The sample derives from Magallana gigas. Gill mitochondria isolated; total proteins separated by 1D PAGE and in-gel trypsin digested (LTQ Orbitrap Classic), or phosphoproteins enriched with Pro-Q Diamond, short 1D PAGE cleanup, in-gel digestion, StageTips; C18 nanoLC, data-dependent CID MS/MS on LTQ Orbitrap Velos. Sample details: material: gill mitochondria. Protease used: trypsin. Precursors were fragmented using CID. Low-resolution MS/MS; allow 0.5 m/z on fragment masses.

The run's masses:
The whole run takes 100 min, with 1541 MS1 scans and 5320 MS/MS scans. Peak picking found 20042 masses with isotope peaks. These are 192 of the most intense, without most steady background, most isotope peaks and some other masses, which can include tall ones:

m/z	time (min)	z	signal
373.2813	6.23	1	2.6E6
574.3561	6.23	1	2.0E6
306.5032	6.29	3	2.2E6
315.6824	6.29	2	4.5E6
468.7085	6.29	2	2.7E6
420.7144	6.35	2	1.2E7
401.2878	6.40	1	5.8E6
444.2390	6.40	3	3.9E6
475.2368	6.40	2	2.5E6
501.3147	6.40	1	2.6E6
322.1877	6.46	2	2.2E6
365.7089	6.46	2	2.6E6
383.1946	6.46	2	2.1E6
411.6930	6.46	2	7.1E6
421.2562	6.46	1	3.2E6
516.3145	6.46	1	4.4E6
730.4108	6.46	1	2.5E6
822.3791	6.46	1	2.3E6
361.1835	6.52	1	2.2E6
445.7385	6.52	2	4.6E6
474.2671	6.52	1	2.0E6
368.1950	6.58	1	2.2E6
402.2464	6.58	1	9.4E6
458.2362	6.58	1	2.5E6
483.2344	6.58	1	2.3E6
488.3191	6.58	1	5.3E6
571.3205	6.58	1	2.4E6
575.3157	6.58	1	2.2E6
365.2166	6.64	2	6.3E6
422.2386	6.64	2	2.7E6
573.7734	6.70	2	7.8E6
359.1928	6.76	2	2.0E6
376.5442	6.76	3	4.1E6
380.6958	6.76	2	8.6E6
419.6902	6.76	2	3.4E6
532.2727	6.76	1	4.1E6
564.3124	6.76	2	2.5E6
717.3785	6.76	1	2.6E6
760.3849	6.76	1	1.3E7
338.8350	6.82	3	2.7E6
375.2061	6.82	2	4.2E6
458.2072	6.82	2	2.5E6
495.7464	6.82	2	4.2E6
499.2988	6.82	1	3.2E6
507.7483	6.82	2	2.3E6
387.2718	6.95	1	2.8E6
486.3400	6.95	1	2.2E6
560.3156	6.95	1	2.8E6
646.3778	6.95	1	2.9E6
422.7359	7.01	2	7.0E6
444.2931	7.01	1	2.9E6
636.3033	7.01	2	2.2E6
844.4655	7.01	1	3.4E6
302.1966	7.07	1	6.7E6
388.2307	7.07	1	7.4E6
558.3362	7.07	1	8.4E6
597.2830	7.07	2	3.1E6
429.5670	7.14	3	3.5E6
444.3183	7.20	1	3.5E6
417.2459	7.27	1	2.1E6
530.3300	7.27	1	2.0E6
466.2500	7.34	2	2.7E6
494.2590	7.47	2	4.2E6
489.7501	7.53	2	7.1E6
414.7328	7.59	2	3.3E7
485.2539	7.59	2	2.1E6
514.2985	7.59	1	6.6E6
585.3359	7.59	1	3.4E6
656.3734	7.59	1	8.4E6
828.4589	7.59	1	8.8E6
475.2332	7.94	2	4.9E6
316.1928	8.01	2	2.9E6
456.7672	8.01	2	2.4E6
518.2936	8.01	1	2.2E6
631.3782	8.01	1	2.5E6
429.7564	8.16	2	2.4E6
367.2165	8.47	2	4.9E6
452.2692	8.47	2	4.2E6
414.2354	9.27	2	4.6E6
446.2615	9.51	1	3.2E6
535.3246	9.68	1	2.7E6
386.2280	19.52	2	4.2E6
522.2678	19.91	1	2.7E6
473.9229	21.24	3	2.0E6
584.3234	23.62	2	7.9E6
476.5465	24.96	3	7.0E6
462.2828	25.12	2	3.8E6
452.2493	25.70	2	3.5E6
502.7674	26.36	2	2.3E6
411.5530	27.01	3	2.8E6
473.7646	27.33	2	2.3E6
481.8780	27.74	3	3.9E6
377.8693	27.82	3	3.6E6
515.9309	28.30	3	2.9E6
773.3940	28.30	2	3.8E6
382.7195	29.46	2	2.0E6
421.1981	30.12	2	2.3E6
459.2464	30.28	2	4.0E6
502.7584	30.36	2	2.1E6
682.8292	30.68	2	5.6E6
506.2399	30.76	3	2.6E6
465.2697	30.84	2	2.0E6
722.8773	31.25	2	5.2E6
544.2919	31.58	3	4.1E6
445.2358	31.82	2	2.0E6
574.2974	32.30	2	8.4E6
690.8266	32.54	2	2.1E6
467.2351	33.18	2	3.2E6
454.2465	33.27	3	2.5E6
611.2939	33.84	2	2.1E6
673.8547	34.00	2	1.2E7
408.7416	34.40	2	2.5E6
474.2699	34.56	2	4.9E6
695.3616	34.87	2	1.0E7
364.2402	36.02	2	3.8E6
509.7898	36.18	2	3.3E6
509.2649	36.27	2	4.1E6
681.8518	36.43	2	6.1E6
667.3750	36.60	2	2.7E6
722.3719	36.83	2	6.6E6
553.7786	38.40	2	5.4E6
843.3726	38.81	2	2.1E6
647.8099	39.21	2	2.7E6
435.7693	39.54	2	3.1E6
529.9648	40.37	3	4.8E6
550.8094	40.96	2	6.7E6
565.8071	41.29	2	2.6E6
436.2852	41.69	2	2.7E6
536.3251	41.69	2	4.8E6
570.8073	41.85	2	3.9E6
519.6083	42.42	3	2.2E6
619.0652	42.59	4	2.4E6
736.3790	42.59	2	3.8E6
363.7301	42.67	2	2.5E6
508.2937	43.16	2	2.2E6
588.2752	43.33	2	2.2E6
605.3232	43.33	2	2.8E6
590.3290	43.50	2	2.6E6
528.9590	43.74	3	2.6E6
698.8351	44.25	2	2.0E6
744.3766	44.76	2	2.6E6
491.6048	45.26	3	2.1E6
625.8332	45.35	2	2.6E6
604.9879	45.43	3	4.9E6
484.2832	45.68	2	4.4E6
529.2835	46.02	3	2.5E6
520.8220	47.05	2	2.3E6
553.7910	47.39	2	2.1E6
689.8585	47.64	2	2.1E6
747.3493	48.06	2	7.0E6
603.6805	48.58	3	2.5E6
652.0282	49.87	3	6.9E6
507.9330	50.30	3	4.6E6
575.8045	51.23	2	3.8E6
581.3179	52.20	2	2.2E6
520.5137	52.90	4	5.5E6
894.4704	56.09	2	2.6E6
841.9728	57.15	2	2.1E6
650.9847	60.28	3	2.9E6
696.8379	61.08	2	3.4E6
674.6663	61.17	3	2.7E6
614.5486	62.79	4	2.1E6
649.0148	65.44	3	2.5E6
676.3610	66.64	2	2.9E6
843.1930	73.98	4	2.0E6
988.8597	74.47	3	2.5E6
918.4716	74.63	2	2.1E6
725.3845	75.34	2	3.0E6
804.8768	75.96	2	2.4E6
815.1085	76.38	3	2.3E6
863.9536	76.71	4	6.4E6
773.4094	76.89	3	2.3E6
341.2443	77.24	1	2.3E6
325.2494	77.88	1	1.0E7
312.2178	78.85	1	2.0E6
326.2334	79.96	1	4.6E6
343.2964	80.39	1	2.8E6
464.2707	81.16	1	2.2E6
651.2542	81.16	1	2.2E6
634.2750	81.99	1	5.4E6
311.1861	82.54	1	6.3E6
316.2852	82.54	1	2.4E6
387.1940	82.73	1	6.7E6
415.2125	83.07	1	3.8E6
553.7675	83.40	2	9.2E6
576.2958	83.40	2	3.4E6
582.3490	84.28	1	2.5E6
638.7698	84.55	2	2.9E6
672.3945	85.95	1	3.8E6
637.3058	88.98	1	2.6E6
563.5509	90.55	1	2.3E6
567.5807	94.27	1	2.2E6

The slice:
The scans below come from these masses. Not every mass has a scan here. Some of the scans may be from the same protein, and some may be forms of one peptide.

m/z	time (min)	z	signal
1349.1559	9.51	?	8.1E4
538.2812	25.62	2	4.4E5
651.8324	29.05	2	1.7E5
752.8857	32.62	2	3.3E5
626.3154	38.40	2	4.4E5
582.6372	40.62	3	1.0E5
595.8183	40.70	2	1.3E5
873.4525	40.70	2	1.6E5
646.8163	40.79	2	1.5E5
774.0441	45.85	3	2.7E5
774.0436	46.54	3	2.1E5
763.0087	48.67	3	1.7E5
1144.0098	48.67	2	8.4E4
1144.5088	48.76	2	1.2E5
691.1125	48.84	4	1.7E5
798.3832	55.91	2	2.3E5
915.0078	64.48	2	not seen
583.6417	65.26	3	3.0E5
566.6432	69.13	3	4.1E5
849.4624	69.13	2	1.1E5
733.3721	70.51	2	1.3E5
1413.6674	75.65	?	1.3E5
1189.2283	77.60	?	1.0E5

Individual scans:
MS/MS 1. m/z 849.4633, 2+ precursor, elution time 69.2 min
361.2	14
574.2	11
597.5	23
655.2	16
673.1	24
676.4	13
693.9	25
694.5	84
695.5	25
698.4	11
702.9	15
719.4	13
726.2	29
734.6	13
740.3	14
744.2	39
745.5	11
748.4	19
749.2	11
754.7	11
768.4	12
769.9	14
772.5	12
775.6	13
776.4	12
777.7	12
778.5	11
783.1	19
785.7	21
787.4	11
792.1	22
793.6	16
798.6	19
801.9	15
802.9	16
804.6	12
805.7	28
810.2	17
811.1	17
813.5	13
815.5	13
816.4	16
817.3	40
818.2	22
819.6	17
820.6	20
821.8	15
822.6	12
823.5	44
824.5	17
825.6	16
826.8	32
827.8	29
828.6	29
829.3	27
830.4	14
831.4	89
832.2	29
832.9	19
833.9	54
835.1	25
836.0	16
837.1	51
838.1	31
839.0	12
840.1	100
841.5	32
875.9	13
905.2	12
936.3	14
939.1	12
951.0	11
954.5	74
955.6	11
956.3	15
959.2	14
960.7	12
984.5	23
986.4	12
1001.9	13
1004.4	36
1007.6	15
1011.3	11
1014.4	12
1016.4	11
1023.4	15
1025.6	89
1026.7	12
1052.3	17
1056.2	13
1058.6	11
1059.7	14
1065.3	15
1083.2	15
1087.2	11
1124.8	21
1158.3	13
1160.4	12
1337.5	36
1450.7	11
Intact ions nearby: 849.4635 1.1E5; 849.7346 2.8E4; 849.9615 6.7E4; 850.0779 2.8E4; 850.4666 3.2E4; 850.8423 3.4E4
Ranked matches:
* SDLEEVALFPHVLTK [high]
From: Uncharacterized protein (A0A8W8LIF9, Magallana gigas)
Fragment ions: 361.2 (y3); 574.2 (b5); 655.2 (b6-H2O); 673.1 (b6); 694.5 (y6); 695.5 (y6 iso1); 726.2 (b7-H2O); 744.2 (b7); 840.1 (prec-H2O^2); 841.5 (y7); 954.5 (y8); 955.6 (y8 iso1); 986.4 (b9-H2O); 1004.4 (b9); 1025.6 (y9); 1026.7 (y9 iso1); 1124.8 (y10); 1337.5 (b12); 1450.7 (b13)

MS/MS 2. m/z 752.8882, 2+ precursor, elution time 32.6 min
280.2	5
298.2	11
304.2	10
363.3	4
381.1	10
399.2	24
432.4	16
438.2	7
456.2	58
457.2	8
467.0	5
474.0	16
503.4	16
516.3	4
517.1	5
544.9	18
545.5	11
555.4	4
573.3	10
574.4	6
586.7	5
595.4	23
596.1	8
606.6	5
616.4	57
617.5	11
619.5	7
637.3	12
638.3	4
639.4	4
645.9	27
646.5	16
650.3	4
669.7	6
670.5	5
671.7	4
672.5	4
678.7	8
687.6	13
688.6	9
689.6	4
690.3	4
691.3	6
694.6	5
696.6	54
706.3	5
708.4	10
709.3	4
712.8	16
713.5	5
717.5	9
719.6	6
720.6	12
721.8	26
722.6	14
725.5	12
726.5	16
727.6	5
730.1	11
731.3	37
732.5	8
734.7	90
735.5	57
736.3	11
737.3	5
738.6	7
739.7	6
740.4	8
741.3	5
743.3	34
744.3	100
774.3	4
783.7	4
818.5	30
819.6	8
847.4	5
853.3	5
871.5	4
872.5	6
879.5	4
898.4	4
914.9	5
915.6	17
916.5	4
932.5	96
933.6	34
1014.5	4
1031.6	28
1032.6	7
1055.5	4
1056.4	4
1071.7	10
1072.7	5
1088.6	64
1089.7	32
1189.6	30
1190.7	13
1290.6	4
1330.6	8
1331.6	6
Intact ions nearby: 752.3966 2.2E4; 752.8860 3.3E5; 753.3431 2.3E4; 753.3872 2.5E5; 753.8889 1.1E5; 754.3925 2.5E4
Ranked matches:
* [+42.0106]-ATTTGVNSDLAKER [high]
From: Acyl-coenzyme A oxidase (A0A8W8NDH2, Magallana gigas)
Fragment ions: 298.2 (b3-H2O); 304.2 (y2); 399.2 (b4-H2O); 432.4 (y3); 456.2 (b5-H2O); 457.2 (b5-H2O iso1); 503.4 (y4); 516.3 (y9^2); 544.9 (y10^2); 555.4 (b6-H2O); 573.3 (b6); 595.4 (y11^2); 616.4 (y5); 617.5 (y5 iso1); 645.9 (y12^2); 696.6 (y13^2); 731.3 (y6); 732.5 (y6 iso1); 744.3 (prec-H2O^2); 818.5 (y7); 819.6 (y7 iso1); 871.5 (b9-H2O); 872.5 (b9-NH3); 915.6 (y8-NH3); 916.5 (y8-NH3 iso1); 932.5 (y8); 933.6 (y8 iso1); 1014.5 (y9-NH3); 1031.6 (y9); 1032.6 (y9 iso1); 1055.5 (b11-H2O); 1071.7 (y10-NH3); 1072.7 (y10-NH3 iso1); 1088.6 (y10); 1089.7 (y10 iso1); 1189.6 (y11); 1190.7 (y11 iso1); 1290.6 (y12)

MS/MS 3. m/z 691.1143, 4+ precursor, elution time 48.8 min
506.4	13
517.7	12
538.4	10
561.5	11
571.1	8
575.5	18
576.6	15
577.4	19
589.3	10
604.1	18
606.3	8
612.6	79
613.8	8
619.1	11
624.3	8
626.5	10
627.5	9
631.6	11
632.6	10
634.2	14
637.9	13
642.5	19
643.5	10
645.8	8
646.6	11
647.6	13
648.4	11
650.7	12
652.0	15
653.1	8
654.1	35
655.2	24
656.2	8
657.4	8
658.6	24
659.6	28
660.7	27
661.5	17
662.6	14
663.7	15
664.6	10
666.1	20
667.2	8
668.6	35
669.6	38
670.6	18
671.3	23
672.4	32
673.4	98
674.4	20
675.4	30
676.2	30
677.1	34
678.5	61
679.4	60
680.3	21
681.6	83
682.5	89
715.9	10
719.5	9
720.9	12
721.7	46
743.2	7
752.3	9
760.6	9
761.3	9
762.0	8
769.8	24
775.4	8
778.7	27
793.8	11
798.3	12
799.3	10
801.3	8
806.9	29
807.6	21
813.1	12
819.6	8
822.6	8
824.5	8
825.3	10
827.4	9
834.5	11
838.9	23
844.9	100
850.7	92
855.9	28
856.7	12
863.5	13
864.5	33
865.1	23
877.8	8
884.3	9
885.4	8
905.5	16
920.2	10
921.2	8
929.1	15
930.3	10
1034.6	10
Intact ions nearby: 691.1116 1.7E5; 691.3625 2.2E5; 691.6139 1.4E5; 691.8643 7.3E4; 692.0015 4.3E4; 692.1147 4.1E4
Ranked matches:
* LVILHEEAEDGNAM[+15.9949]PDLARPVQTVK [high]
From: Vinculin (CGI_10014632, K1P339, Magallana gigas)
Fragment ions: 612.6 (y11^2); 671.3 (y6); 721.7 (y13^2); 827.4 (y7); 834.5 (b7); 850.7 (y23^3); 864.5 (y16^2); 905.5 (b8); 929.1 (y17^2); 1034.6 (b9)

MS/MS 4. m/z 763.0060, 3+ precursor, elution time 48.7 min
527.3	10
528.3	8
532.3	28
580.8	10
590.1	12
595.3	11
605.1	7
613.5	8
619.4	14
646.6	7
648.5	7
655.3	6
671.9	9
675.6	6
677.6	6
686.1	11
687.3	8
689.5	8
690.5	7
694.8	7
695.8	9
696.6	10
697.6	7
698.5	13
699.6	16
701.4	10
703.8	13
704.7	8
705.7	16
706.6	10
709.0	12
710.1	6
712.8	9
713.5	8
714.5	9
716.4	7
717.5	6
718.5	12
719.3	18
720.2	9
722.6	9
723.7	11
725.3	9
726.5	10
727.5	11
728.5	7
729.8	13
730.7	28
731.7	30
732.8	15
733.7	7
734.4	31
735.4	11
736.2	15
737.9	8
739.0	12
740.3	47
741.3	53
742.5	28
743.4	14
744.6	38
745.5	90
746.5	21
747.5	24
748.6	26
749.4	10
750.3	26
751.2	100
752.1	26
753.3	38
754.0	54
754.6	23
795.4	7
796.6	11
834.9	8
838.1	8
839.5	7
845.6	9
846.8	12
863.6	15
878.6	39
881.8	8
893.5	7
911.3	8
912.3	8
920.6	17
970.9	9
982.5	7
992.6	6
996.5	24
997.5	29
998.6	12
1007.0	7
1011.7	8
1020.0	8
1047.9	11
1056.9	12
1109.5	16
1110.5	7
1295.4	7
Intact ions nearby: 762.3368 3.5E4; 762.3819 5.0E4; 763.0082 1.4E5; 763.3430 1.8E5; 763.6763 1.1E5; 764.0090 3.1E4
Ranked matches:
* SGTTTFTANDIGEEEDSPM[+15.9949]IR [high]
From: Sortilin-related receptor (CGI_10011205, K1QXA9, Magallana gigas)
Fragment ions: 532.3 (y4); 595.3 (b6); 619.4 (y5); 646.6 (y11^2); 648.5 (b13^2); 703.8 (y12^2 or b14-H2O^2); 712.8 (b14^2); 734.4 (y6); 735.4 (y6 iso1); 796.6 (y14^2); 834.9 (b16^2); 846.8 (y15^2); 878.6 (b17^2); 920.6 (y16^2); 970.9 (y17^2); 992.6 (y8); 996.5 (b10); 1056.9 (b20^2); 1109.5 (b11); 1110.5 (b11 iso1)

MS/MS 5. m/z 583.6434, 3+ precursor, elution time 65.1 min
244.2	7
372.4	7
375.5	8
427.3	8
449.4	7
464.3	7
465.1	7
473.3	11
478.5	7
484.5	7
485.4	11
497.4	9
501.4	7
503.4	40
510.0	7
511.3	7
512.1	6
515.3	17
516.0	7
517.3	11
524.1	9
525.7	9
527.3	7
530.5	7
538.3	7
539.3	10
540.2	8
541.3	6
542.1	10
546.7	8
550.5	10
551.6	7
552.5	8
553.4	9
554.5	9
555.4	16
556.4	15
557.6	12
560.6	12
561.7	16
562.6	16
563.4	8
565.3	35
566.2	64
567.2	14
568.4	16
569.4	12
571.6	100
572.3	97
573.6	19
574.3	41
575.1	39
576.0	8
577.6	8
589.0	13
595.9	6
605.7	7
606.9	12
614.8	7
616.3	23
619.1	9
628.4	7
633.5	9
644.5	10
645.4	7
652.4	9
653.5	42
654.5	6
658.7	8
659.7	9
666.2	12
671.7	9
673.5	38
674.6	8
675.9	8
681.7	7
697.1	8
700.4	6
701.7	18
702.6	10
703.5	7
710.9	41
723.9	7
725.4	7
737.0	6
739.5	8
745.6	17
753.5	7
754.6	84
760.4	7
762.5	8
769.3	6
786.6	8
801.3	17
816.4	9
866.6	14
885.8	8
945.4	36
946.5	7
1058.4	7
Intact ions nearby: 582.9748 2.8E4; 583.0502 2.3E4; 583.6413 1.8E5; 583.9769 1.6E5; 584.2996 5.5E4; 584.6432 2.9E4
Ranked matches:
* QLSDEFNELTSLKPK [high]
From: protein-tyrosine-phosphatase (A0A8W8P535, Magallana gigas)
Fragment ions: 244.2 (y2); 372.4 (y3); 485.4 (y4); 503.4 (y13^3); 515.3 (y9^2); 555.4 (y5-NH3 or b5-H2O); 572.3 (y5); 589.0 (y10^2); 653.5 (y11^2); 673.5 (y6); 674.6 (y6 iso1); 710.9 (y12^2); 753.5 (b13^2); 754.6 (y13^2); 786.6 (y7); 816.4 (b7-H2O)

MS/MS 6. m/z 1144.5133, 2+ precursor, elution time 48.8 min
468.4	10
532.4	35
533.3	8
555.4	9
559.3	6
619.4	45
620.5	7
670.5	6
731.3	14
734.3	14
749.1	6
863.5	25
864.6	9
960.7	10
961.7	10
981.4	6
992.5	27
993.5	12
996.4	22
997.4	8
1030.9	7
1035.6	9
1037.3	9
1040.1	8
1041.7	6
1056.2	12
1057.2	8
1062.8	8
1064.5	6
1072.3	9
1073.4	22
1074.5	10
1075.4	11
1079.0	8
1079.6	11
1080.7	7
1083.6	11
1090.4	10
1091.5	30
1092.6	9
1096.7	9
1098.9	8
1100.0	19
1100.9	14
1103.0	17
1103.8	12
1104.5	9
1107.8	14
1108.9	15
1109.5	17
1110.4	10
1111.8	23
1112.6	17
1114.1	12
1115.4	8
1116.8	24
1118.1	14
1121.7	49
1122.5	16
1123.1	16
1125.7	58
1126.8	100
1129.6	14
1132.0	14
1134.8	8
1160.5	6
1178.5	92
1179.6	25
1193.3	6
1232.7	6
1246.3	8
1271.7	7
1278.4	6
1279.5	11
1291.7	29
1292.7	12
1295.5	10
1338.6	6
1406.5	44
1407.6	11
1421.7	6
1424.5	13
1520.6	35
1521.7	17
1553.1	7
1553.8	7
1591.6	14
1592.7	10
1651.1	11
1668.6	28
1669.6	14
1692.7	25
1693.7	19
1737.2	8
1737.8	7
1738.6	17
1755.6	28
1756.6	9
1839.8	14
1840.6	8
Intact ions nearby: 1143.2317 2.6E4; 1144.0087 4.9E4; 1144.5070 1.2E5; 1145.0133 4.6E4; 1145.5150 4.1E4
Ranked matches:
* SGTTTFTANDIGEEEDSPM[+15.9949]IR as its M+1 isotope [fairly high]
From: Sortilin-related receptor (CGI_10011205, K1QXA9, Magallana gigas)
Fragment ions: 532.4 (y4); 533.3 (y4 iso1); 619.4 (y5); 620.5 (y5 iso1); 734.3 (y6); 863.5 (y7 or b9-H2O); 992.5 (y8); 993.5 (y8 iso1); 996.4 (b10); 997.4 (b10 iso1); 1104.5 (y9-NH3); 1109.5 (b11); 1110.4 (b11 iso1); 1121.7 (y9); 1160.5 (y10-H2O); 1178.5 (y10); 1179.6 (y10 iso1); 1278.4 (b13-NH3); 1291.7 (y11); 1292.7 (y11 iso1); 1295.5 (b13); 1406.5 (y12); 1424.5 (b14); 1520.6 (y13); 1521.7 (y13 iso1); 1553.8 (b15); 1591.6 (y14); 1592.7 (y14 iso1); 1668.6 (b16); 1669.6 (b16 iso1); 1692.7 (y15); 1693.7 (y15 iso1); 1737.8 (b17-H2O); 1755.6 (b17); 1756.6 (b17 iso1); 1839.8 (y16); 1840.6 (y16 iso1)

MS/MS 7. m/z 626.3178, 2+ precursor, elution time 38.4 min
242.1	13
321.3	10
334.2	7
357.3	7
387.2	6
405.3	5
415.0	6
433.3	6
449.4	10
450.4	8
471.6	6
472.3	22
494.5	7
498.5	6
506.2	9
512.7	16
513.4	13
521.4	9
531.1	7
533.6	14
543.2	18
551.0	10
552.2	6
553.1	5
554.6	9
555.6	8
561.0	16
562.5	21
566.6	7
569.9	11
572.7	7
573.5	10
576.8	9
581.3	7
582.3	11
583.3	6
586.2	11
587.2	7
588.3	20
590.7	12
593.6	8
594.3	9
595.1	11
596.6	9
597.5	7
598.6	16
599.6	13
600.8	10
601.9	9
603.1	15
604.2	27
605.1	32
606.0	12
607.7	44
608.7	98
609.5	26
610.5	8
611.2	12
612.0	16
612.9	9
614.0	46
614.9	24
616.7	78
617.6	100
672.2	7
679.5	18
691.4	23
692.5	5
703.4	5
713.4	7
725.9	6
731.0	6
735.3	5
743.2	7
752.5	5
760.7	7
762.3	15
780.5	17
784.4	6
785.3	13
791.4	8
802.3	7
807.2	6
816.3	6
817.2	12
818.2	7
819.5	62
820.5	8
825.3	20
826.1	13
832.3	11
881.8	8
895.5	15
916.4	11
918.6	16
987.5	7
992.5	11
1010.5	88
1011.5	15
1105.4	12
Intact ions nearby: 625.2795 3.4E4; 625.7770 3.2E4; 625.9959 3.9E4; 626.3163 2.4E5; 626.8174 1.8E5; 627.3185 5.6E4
Ranked matches:
* EGFVGAEIQSSK [high]
From: Myosin heavy chain, striated muscle (CGI_10025109, K1QRU8, Magallana gigas)
Fragment ions: 321.3 (y3); 334.2 (b3); 405.3 (a4); 433.3 (b4); 449.4 (y4); 472.3 (b5-H2O); 533.6 (y10^2); 617.6 (prec-H2O^2); 691.4 (y6); 692.5 (y6 iso1); 819.5 (y8); 820.5 (y8 iso1); 918.6 (y9)

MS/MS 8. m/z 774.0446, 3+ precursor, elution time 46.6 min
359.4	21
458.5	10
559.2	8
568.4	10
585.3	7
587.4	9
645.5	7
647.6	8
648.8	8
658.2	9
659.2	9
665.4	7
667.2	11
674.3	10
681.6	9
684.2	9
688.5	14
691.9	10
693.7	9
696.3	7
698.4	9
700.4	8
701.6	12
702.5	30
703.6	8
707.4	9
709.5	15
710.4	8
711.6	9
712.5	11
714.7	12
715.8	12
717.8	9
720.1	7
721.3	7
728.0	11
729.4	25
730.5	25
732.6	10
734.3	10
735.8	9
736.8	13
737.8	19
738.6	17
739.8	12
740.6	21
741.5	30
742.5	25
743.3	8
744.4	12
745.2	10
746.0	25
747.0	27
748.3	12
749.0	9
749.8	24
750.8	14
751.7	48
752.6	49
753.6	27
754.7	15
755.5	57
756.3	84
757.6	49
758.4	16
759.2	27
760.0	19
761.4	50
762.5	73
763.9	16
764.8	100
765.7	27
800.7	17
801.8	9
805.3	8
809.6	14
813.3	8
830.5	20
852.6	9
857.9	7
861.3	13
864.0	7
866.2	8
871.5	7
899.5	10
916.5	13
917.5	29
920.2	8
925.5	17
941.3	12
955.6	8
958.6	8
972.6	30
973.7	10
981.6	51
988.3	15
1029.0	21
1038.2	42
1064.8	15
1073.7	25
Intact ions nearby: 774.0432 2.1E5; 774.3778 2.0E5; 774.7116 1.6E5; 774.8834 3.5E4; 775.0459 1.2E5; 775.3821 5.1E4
Ranked matches:
* DNQIKTLQDEM[+15.9949]ASQDEVIAR [high]
From: Myosin heavy chain, striated muscle (CGI_10025109, K1QRU8, Magallana gigas)
Fragment ions: 359.4 (y3); 458.5 (y4); 568.4 (y10^2); 587.4 (y5); 700.4 (b6); 702.5 (y6); 703.6 (y6 iso1); 830.5 (y7); 917.5 (y8); 981.6 (b17^2); 1038.2 (b18^2); 1073.7 (b19^2)

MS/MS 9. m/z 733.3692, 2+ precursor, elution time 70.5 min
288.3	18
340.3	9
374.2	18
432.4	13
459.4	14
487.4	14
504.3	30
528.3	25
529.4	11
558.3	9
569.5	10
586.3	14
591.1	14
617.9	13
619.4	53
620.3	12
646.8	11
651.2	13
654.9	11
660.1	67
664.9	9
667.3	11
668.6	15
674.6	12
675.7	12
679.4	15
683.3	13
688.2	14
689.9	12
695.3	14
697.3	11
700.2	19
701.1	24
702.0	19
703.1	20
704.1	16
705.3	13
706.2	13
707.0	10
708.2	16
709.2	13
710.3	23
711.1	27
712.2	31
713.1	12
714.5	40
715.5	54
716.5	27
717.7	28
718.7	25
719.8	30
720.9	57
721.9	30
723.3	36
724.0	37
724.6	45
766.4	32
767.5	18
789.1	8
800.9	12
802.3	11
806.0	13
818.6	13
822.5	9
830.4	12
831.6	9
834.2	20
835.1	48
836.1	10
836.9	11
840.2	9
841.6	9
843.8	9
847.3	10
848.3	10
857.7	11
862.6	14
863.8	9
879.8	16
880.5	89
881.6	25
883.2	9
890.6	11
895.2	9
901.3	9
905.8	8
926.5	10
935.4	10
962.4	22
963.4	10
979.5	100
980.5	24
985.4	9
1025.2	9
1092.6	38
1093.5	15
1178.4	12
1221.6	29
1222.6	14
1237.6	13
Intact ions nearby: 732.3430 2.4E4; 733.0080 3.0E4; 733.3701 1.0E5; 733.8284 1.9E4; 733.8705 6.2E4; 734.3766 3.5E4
Ranked matches:
* FPEIVNFDSELR [high]
From: Formin-like protein 2 (A0A8W8MBG2, Magallana gigas)
Fragment ions: 288.3 (y2); 374.2 (b3); 504.3 (y4); 558.3 (a5); 586.3 (b5); 619.4 (y5); 620.3 (y5 iso1); 660.1 (y11^2); 683.3 (b6-NH3); 724.6 (prec-H2O^2); 766.4 (y6); 767.5 (y6 iso1); 830.4 (b7-NH3); 880.5 (y7); 881.6 (y7 iso1); 962.4 (b8); 963.4 (b8 iso1); 979.5 (y8); 980.5 (y8 iso1); 1092.6 (y9); 1093.5 (y9 iso1); 1221.6 (y10); 1222.6 (y10 iso1)

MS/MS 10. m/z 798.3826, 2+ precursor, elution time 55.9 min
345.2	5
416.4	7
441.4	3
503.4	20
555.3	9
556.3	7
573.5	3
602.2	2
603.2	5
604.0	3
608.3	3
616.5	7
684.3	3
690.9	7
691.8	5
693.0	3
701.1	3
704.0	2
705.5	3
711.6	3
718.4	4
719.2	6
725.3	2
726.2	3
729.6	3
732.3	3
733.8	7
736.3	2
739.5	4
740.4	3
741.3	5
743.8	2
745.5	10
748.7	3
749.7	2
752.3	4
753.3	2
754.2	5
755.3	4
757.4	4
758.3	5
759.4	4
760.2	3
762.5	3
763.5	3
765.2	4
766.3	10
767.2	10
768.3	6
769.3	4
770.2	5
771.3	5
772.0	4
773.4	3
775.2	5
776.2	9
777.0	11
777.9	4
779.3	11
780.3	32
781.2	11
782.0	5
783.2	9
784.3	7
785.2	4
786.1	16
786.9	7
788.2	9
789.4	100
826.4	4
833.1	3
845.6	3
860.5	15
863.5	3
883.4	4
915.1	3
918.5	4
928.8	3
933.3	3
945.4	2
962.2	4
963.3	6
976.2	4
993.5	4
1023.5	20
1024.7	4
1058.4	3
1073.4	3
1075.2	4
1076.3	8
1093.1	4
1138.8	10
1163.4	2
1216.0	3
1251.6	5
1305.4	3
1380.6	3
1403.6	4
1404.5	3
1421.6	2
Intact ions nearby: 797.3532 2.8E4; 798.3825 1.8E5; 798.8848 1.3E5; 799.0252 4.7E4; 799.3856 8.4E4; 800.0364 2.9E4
Ranked matches:
* QSELDYDEISAAVR [high]
From: Ras GTPase-activating-like protein IQGAP1 (A0A8W8HS48, Magallana gigas)
Fragment ions: 416.4 (y4); 503.4 (y5); 555.3 (b5-H2O); 573.5 (b5); 616.5 (y6); 718.4 (b6-H2O); 736.3 (b6); 745.5 (y7); 789.4 (prec-H2O^2); 860.5 (y8); 1023.5 (y9); 1024.7 (y9 iso1); 1138.8 (y10); 1403.6 (b13-H2O); 1404.5 (b13-H2O iso1)

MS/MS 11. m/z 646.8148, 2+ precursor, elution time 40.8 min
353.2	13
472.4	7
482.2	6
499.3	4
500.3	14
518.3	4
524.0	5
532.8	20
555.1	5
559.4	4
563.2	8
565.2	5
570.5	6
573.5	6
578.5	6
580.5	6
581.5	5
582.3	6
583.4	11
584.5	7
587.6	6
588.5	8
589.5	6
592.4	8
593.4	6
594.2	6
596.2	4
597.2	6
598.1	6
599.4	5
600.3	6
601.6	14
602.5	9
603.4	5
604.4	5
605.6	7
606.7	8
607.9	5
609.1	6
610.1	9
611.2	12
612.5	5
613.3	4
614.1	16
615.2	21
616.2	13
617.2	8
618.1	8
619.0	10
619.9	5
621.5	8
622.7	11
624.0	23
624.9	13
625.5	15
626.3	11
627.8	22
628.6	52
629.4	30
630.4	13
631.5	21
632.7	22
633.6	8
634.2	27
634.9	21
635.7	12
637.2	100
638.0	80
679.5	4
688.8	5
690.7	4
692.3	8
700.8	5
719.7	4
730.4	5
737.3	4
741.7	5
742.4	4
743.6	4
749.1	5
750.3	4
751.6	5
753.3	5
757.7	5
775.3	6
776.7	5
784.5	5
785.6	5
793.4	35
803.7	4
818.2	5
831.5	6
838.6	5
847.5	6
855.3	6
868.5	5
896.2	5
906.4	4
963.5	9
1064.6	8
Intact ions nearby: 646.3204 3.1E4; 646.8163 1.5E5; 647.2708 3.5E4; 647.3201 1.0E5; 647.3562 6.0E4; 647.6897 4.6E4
Ranked matches:
* DLTGITETEEGK [high]
From: Neuroglian (A0A8W8LSE8, Magallana gigas)
Fragment ions: 500.3 (b5); 532.8 (y10^2); 563.2 (y5); 583.4 (b6-H2O); 692.3 (y6); 730.4 (b7); 793.4 (y7); 831.5 (b8); 963.5 (y9); 1064.6 (y10)

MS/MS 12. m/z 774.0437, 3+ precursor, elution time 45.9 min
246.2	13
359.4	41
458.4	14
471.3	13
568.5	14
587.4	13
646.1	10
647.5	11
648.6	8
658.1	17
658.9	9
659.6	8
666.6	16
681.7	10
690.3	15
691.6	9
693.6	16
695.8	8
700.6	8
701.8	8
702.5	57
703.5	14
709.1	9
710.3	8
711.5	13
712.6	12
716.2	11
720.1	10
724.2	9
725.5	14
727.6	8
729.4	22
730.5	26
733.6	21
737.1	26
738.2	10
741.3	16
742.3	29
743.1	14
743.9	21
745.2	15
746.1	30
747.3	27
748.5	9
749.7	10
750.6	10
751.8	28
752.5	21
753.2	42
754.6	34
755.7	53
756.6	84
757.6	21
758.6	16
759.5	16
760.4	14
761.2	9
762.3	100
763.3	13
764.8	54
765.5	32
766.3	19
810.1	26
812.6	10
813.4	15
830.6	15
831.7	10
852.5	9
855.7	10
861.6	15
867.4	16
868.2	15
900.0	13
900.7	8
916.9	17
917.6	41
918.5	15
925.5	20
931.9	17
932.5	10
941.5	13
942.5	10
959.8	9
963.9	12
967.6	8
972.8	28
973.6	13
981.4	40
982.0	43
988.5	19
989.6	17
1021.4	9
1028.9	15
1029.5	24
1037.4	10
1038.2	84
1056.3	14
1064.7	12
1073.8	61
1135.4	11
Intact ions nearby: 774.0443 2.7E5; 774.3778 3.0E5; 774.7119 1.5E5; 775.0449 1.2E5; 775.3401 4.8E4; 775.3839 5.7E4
Same precursor as scan 8. The peaks in common include that scan's b19^2, y3, y4, y5, y6, y7, y8 and y10^2.
Ranked matches:
* DNQIKTLQDEM[+15.9949]ASQDEVIAR [high]
From: Myosin heavy chain, striated muscle (CGI_10025109, K1QRU8, Magallana gigas)
Fragment ions: 246.2 (y2); 359.4 (y3); 458.4 (y4); 471.3 (b4); 568.5 (y10^2); 587.4 (y5); 690.3 (y12^2); 700.6 (b6); 702.5 (y6); 703.5 (y6 iso1); 746.1 (b13^2); 754.6 (y13^2); 810.1 (b14^2); 813.4 (b7 or y7-NH3); 830.6 (y7); 831.7 (y7 iso1); 861.6 (y15^2); 867.4 (b15^2); 917.6 (y8); 918.5 (y8 iso1); 925.5 (y16^2); 941.5 (b8); 942.5 (b8 iso1); 981.4 (b17^2); 988.5 (y9); 1038.2 (b18^2); 1073.8 (b19^2)

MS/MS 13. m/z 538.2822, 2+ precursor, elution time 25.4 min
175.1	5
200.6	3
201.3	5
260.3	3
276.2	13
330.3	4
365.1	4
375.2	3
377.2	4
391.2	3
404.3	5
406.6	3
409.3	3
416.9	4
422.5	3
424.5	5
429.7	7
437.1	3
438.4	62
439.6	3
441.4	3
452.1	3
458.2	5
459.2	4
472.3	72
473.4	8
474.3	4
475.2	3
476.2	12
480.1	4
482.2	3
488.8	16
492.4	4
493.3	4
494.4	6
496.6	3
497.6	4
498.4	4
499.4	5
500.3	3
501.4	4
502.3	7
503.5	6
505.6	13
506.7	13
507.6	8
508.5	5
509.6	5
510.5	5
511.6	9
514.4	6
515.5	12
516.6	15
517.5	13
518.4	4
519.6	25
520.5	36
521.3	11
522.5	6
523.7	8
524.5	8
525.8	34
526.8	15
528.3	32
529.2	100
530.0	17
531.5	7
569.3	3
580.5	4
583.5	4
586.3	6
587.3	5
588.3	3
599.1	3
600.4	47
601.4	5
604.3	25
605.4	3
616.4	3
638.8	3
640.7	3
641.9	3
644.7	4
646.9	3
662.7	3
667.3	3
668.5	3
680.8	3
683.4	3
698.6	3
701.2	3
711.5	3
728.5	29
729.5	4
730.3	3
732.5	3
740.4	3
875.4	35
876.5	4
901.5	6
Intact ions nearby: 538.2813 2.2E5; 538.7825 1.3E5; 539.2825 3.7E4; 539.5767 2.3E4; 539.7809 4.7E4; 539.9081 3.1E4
Ranked matches:
* VTFQQPAER [high]
From: Myosin heavy chain, striated muscle (CGI_10025109, K1QRU8, Magallana gigas)
Fragment ions: 175.1 (y1); 330.3 (b3-H2O); 375.2 (y3); 438.4 (y7^2); 472.3 (y4); 473.4 (y4 iso1); 476.2 (b4); 488.8 (y8^2); 529.2 (prec-H2O^2); 600.4 (y5); 601.4 (y5 iso1); 604.3 (b5); 605.4 (b5 iso1); 683.4 (b6-H2O); 728.5 (y6); 729.5 (y6 iso1); 875.4 (y7); 876.5 (y7 iso1); 901.5 (b8)

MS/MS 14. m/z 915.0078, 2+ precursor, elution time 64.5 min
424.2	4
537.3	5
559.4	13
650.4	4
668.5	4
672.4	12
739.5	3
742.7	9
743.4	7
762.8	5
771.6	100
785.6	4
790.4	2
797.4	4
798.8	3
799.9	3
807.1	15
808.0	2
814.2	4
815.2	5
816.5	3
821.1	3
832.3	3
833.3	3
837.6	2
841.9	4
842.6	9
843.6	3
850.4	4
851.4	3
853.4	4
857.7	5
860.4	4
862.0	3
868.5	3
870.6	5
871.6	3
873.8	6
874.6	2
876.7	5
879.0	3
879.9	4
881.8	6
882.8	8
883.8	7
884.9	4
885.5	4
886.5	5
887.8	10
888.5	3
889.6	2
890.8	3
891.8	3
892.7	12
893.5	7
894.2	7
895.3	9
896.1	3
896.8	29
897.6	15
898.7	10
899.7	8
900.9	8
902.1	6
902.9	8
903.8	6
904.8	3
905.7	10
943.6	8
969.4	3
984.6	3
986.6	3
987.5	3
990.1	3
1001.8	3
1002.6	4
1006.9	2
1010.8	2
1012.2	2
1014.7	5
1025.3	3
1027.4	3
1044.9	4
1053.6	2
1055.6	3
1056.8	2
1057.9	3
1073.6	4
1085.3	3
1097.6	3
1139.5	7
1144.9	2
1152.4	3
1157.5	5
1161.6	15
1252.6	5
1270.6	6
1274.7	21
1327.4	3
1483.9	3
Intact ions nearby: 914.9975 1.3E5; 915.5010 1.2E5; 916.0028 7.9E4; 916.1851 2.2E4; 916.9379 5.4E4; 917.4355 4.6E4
Ranked matches:
* ESAPGIIM[+15.9949]ATGIIGQNLK [fairly high]
From: Sortilin-related receptor (CGI_10011205, K1QXA9, Magallana gigas)
Fragment ions: 424.2 (b5-H2O); 537.3 (b6-H2O); 559.4 (y5); 650.4 (b7-H2O); 668.5 (b7); 672.4 (y6); 771.6 (y15^2); 785.6 (y7); 797.4 (b8-H2O); 807.1 (y16^2); 842.6 (y8); 843.6 (y8 iso1); 868.5 (b9-H2O); 886.5 (b9); 943.6 (y9); 969.4 (b10-H2O); 1014.7 (y10); 1161.6 (y11); 1270.6 (b13); 1274.7 (y12)

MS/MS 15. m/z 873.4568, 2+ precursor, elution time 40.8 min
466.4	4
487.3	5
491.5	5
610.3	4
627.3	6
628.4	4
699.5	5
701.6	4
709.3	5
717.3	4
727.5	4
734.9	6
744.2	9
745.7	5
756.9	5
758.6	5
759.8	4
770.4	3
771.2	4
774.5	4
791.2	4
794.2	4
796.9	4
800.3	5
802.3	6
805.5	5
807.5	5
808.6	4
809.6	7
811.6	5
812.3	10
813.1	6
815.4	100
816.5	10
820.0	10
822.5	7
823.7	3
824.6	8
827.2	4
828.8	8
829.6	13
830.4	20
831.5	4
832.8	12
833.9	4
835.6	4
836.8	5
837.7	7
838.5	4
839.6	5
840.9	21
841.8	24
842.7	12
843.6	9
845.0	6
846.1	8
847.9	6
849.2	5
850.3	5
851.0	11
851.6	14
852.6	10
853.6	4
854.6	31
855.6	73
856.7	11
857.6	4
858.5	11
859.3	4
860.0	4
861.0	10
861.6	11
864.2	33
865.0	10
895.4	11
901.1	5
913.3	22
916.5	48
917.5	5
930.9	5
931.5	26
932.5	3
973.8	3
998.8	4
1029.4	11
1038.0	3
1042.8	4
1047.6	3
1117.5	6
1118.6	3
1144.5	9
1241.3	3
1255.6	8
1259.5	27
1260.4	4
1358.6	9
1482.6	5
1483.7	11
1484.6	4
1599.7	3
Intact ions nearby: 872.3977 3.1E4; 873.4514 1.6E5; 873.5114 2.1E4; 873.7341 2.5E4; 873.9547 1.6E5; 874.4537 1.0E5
Ranked matches:
* TSAQVDDLTPQVTTAAK [high]
From: Vinculin (CGI_10014632, K1P339, Magallana gigas)
Fragment ions: 487.3 (b5); 717.3 (b7); 744.2 (y14^2); 802.3 (a8); 812.3 (b8-H2O); 815.4 (y8); 816.5 (y8 iso1); 830.4 (b8); 831.5 (b8 iso1); 864.2 (prec-H2O^2); 913.3 (b9-H2O); 916.5 (y9); 917.5 (y9 iso1); 931.5 (b9); 932.5 (b9 iso1); 1029.4 (y10); 1144.5 (y11); 1255.6 (b12); 1259.5 (y12); 1260.4 (y12 iso1); 1358.6 (y13); 1599.7 (b16)

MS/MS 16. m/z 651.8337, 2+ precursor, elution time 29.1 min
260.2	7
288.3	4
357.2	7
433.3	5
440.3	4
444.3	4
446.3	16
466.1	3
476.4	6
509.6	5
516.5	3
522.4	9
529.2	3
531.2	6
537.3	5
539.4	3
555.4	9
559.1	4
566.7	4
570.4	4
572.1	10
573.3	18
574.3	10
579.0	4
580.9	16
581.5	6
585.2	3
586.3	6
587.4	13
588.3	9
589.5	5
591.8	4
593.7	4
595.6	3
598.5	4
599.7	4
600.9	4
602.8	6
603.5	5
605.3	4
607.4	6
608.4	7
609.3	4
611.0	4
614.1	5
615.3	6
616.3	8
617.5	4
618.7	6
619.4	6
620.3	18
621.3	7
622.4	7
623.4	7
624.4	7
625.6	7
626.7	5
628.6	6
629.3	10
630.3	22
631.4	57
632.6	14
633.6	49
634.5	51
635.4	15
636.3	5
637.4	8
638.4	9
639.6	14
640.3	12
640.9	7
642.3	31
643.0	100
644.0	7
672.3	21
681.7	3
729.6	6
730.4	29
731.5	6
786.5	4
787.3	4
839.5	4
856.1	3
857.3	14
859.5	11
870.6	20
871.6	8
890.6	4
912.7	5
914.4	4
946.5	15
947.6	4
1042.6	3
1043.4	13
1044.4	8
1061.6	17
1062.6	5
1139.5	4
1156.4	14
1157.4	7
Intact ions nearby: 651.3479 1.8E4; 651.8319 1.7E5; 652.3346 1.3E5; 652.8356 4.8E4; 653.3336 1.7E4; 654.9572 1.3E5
Ranked matches:
* AAVDSEVGQGEIK [high]
From: Coiled-coil domain-containing protein 40 (A0A8W8IM42, Magallana gigas)
Fragment ions: 260.2 (y2); 357.2 (b4); 444.3 (b5); 446.3 (y4); 573.3 (b6); 574.3 (y5); 580.9 (y11^2); 616.3 (y12^2); 631.4 (y6); 632.6 (y6 iso1); 643.0 (prec-H2O^2); 672.3 (b7); 730.4 (y7); 731.5 (y7 iso1); 857.3 (b9); 859.5 (y8); 914.4 (b10); 946.5 (y9); 947.6 (y9 iso1); 1043.4 (b11); 1061.6 (y10); 1062.6 (y10 iso1); 1139.5 (b12-NH3); 1156.4 (b12); 1157.4 (b12 iso1)

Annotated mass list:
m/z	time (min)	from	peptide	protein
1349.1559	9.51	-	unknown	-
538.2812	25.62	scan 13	VTFQQPAER	Myosin heavy chain, striated muscle (K1QRU8)
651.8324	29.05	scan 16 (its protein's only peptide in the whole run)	AAVDSEVGQGEIK	Coiled-coil domain-containing protein 40 (A0A8W8IM42) (rests on one peptide)
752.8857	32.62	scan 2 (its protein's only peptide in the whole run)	[+42.0106]-ATTTGVNSDLAKER	Acyl-coenzyme A oxidase (A0A8W8NDH2) (rests on one peptide)
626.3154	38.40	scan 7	EGFVGAEIQSSK	Myosin heavy chain, striated muscle (K1QRU8)
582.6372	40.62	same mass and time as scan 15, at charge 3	TSAQVDDLTPQVTTAAK	Vinculin (K1P339)
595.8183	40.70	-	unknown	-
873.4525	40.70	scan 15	TSAQVDDLTPQVTTAAK	Vinculin (K1P339)
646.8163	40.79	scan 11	DLTGITETEEGK	Neuroglian (A0A8W8LSE8)
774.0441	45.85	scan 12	DNQIKTLQDEM[+15.9949]ASQDEVIAR	Myosin heavy chain, striated muscle (K1QRU8)
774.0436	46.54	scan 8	DNQIKTLQDEM[+15.9949]ASQDEVIAR	Myosin heavy chain, striated muscle (K1QRU8)
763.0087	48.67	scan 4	SGTTTFTANDIGEEEDSPM[+15.9949]IR	Sortilin-related receptor (K1QXA9)
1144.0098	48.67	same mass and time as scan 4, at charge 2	SGTTTFTANDIGEEEDSPM[+15.9949]IR	Sortilin-related receptor (K1QXA9)
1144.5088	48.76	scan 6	SGTTTFTANDIGEEEDSPM[+15.9949]IR as its M+1 isotope	Sortilin-related receptor (K1QXA9)
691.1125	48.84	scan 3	LVILHEEAEDGNAM[+15.9949]PDLARPVQTVK	Vinculin (K1P339)
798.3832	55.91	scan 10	QSELDYDEISAAVR	Ras GTPase-activating-like protein IQGAP1 (A0A8W8HS48)
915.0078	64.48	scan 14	ESAPGIIM[+15.9949]ATGIIGQNLK	Sortilin-related receptor (K1QXA9)
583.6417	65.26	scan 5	QLSDEFNELTSLKPK	protein-tyrosine-phosphatase (A0A8W8P535)
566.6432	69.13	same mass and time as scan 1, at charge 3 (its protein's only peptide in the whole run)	SDLEEVALFPHVLTK	Uncharacterized protein (A0A8W8LIF9) (rests on one peptide)
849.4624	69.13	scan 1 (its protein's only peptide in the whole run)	SDLEEVALFPHVLTK	Uncharacterized protein (A0A8W8LIF9) (rests on one peptide)
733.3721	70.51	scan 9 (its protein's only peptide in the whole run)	FPEIVNFDSELR	Formin-like protein 2 (A0A8W8MBG2) (rests on one peptide)
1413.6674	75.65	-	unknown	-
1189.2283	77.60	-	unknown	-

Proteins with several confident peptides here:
- Scans 3 and 15: 2 peptides of Vinculin (CGI_10014632, K1P339, Magallana gigas). These scans cover residues 23-47 and 584-600 of its 1133 residues.
- Scans 4, 6 and 14: 2 peptides of Sortilin-related receptor (CGI_10011205, K1QXA9, Magallana gigas). These scans cover residues 458-475 and 2054-2074 of its 2085 residues.
- Scans 7, 8, 12 and 13: 3 peptides of Myosin heavy chain, striated muscle (CGI_10025109, K1QRU8, Magallana gigas). These scans cover residues 45-56, 349-357 and 1047-1066 of its 1206 residues.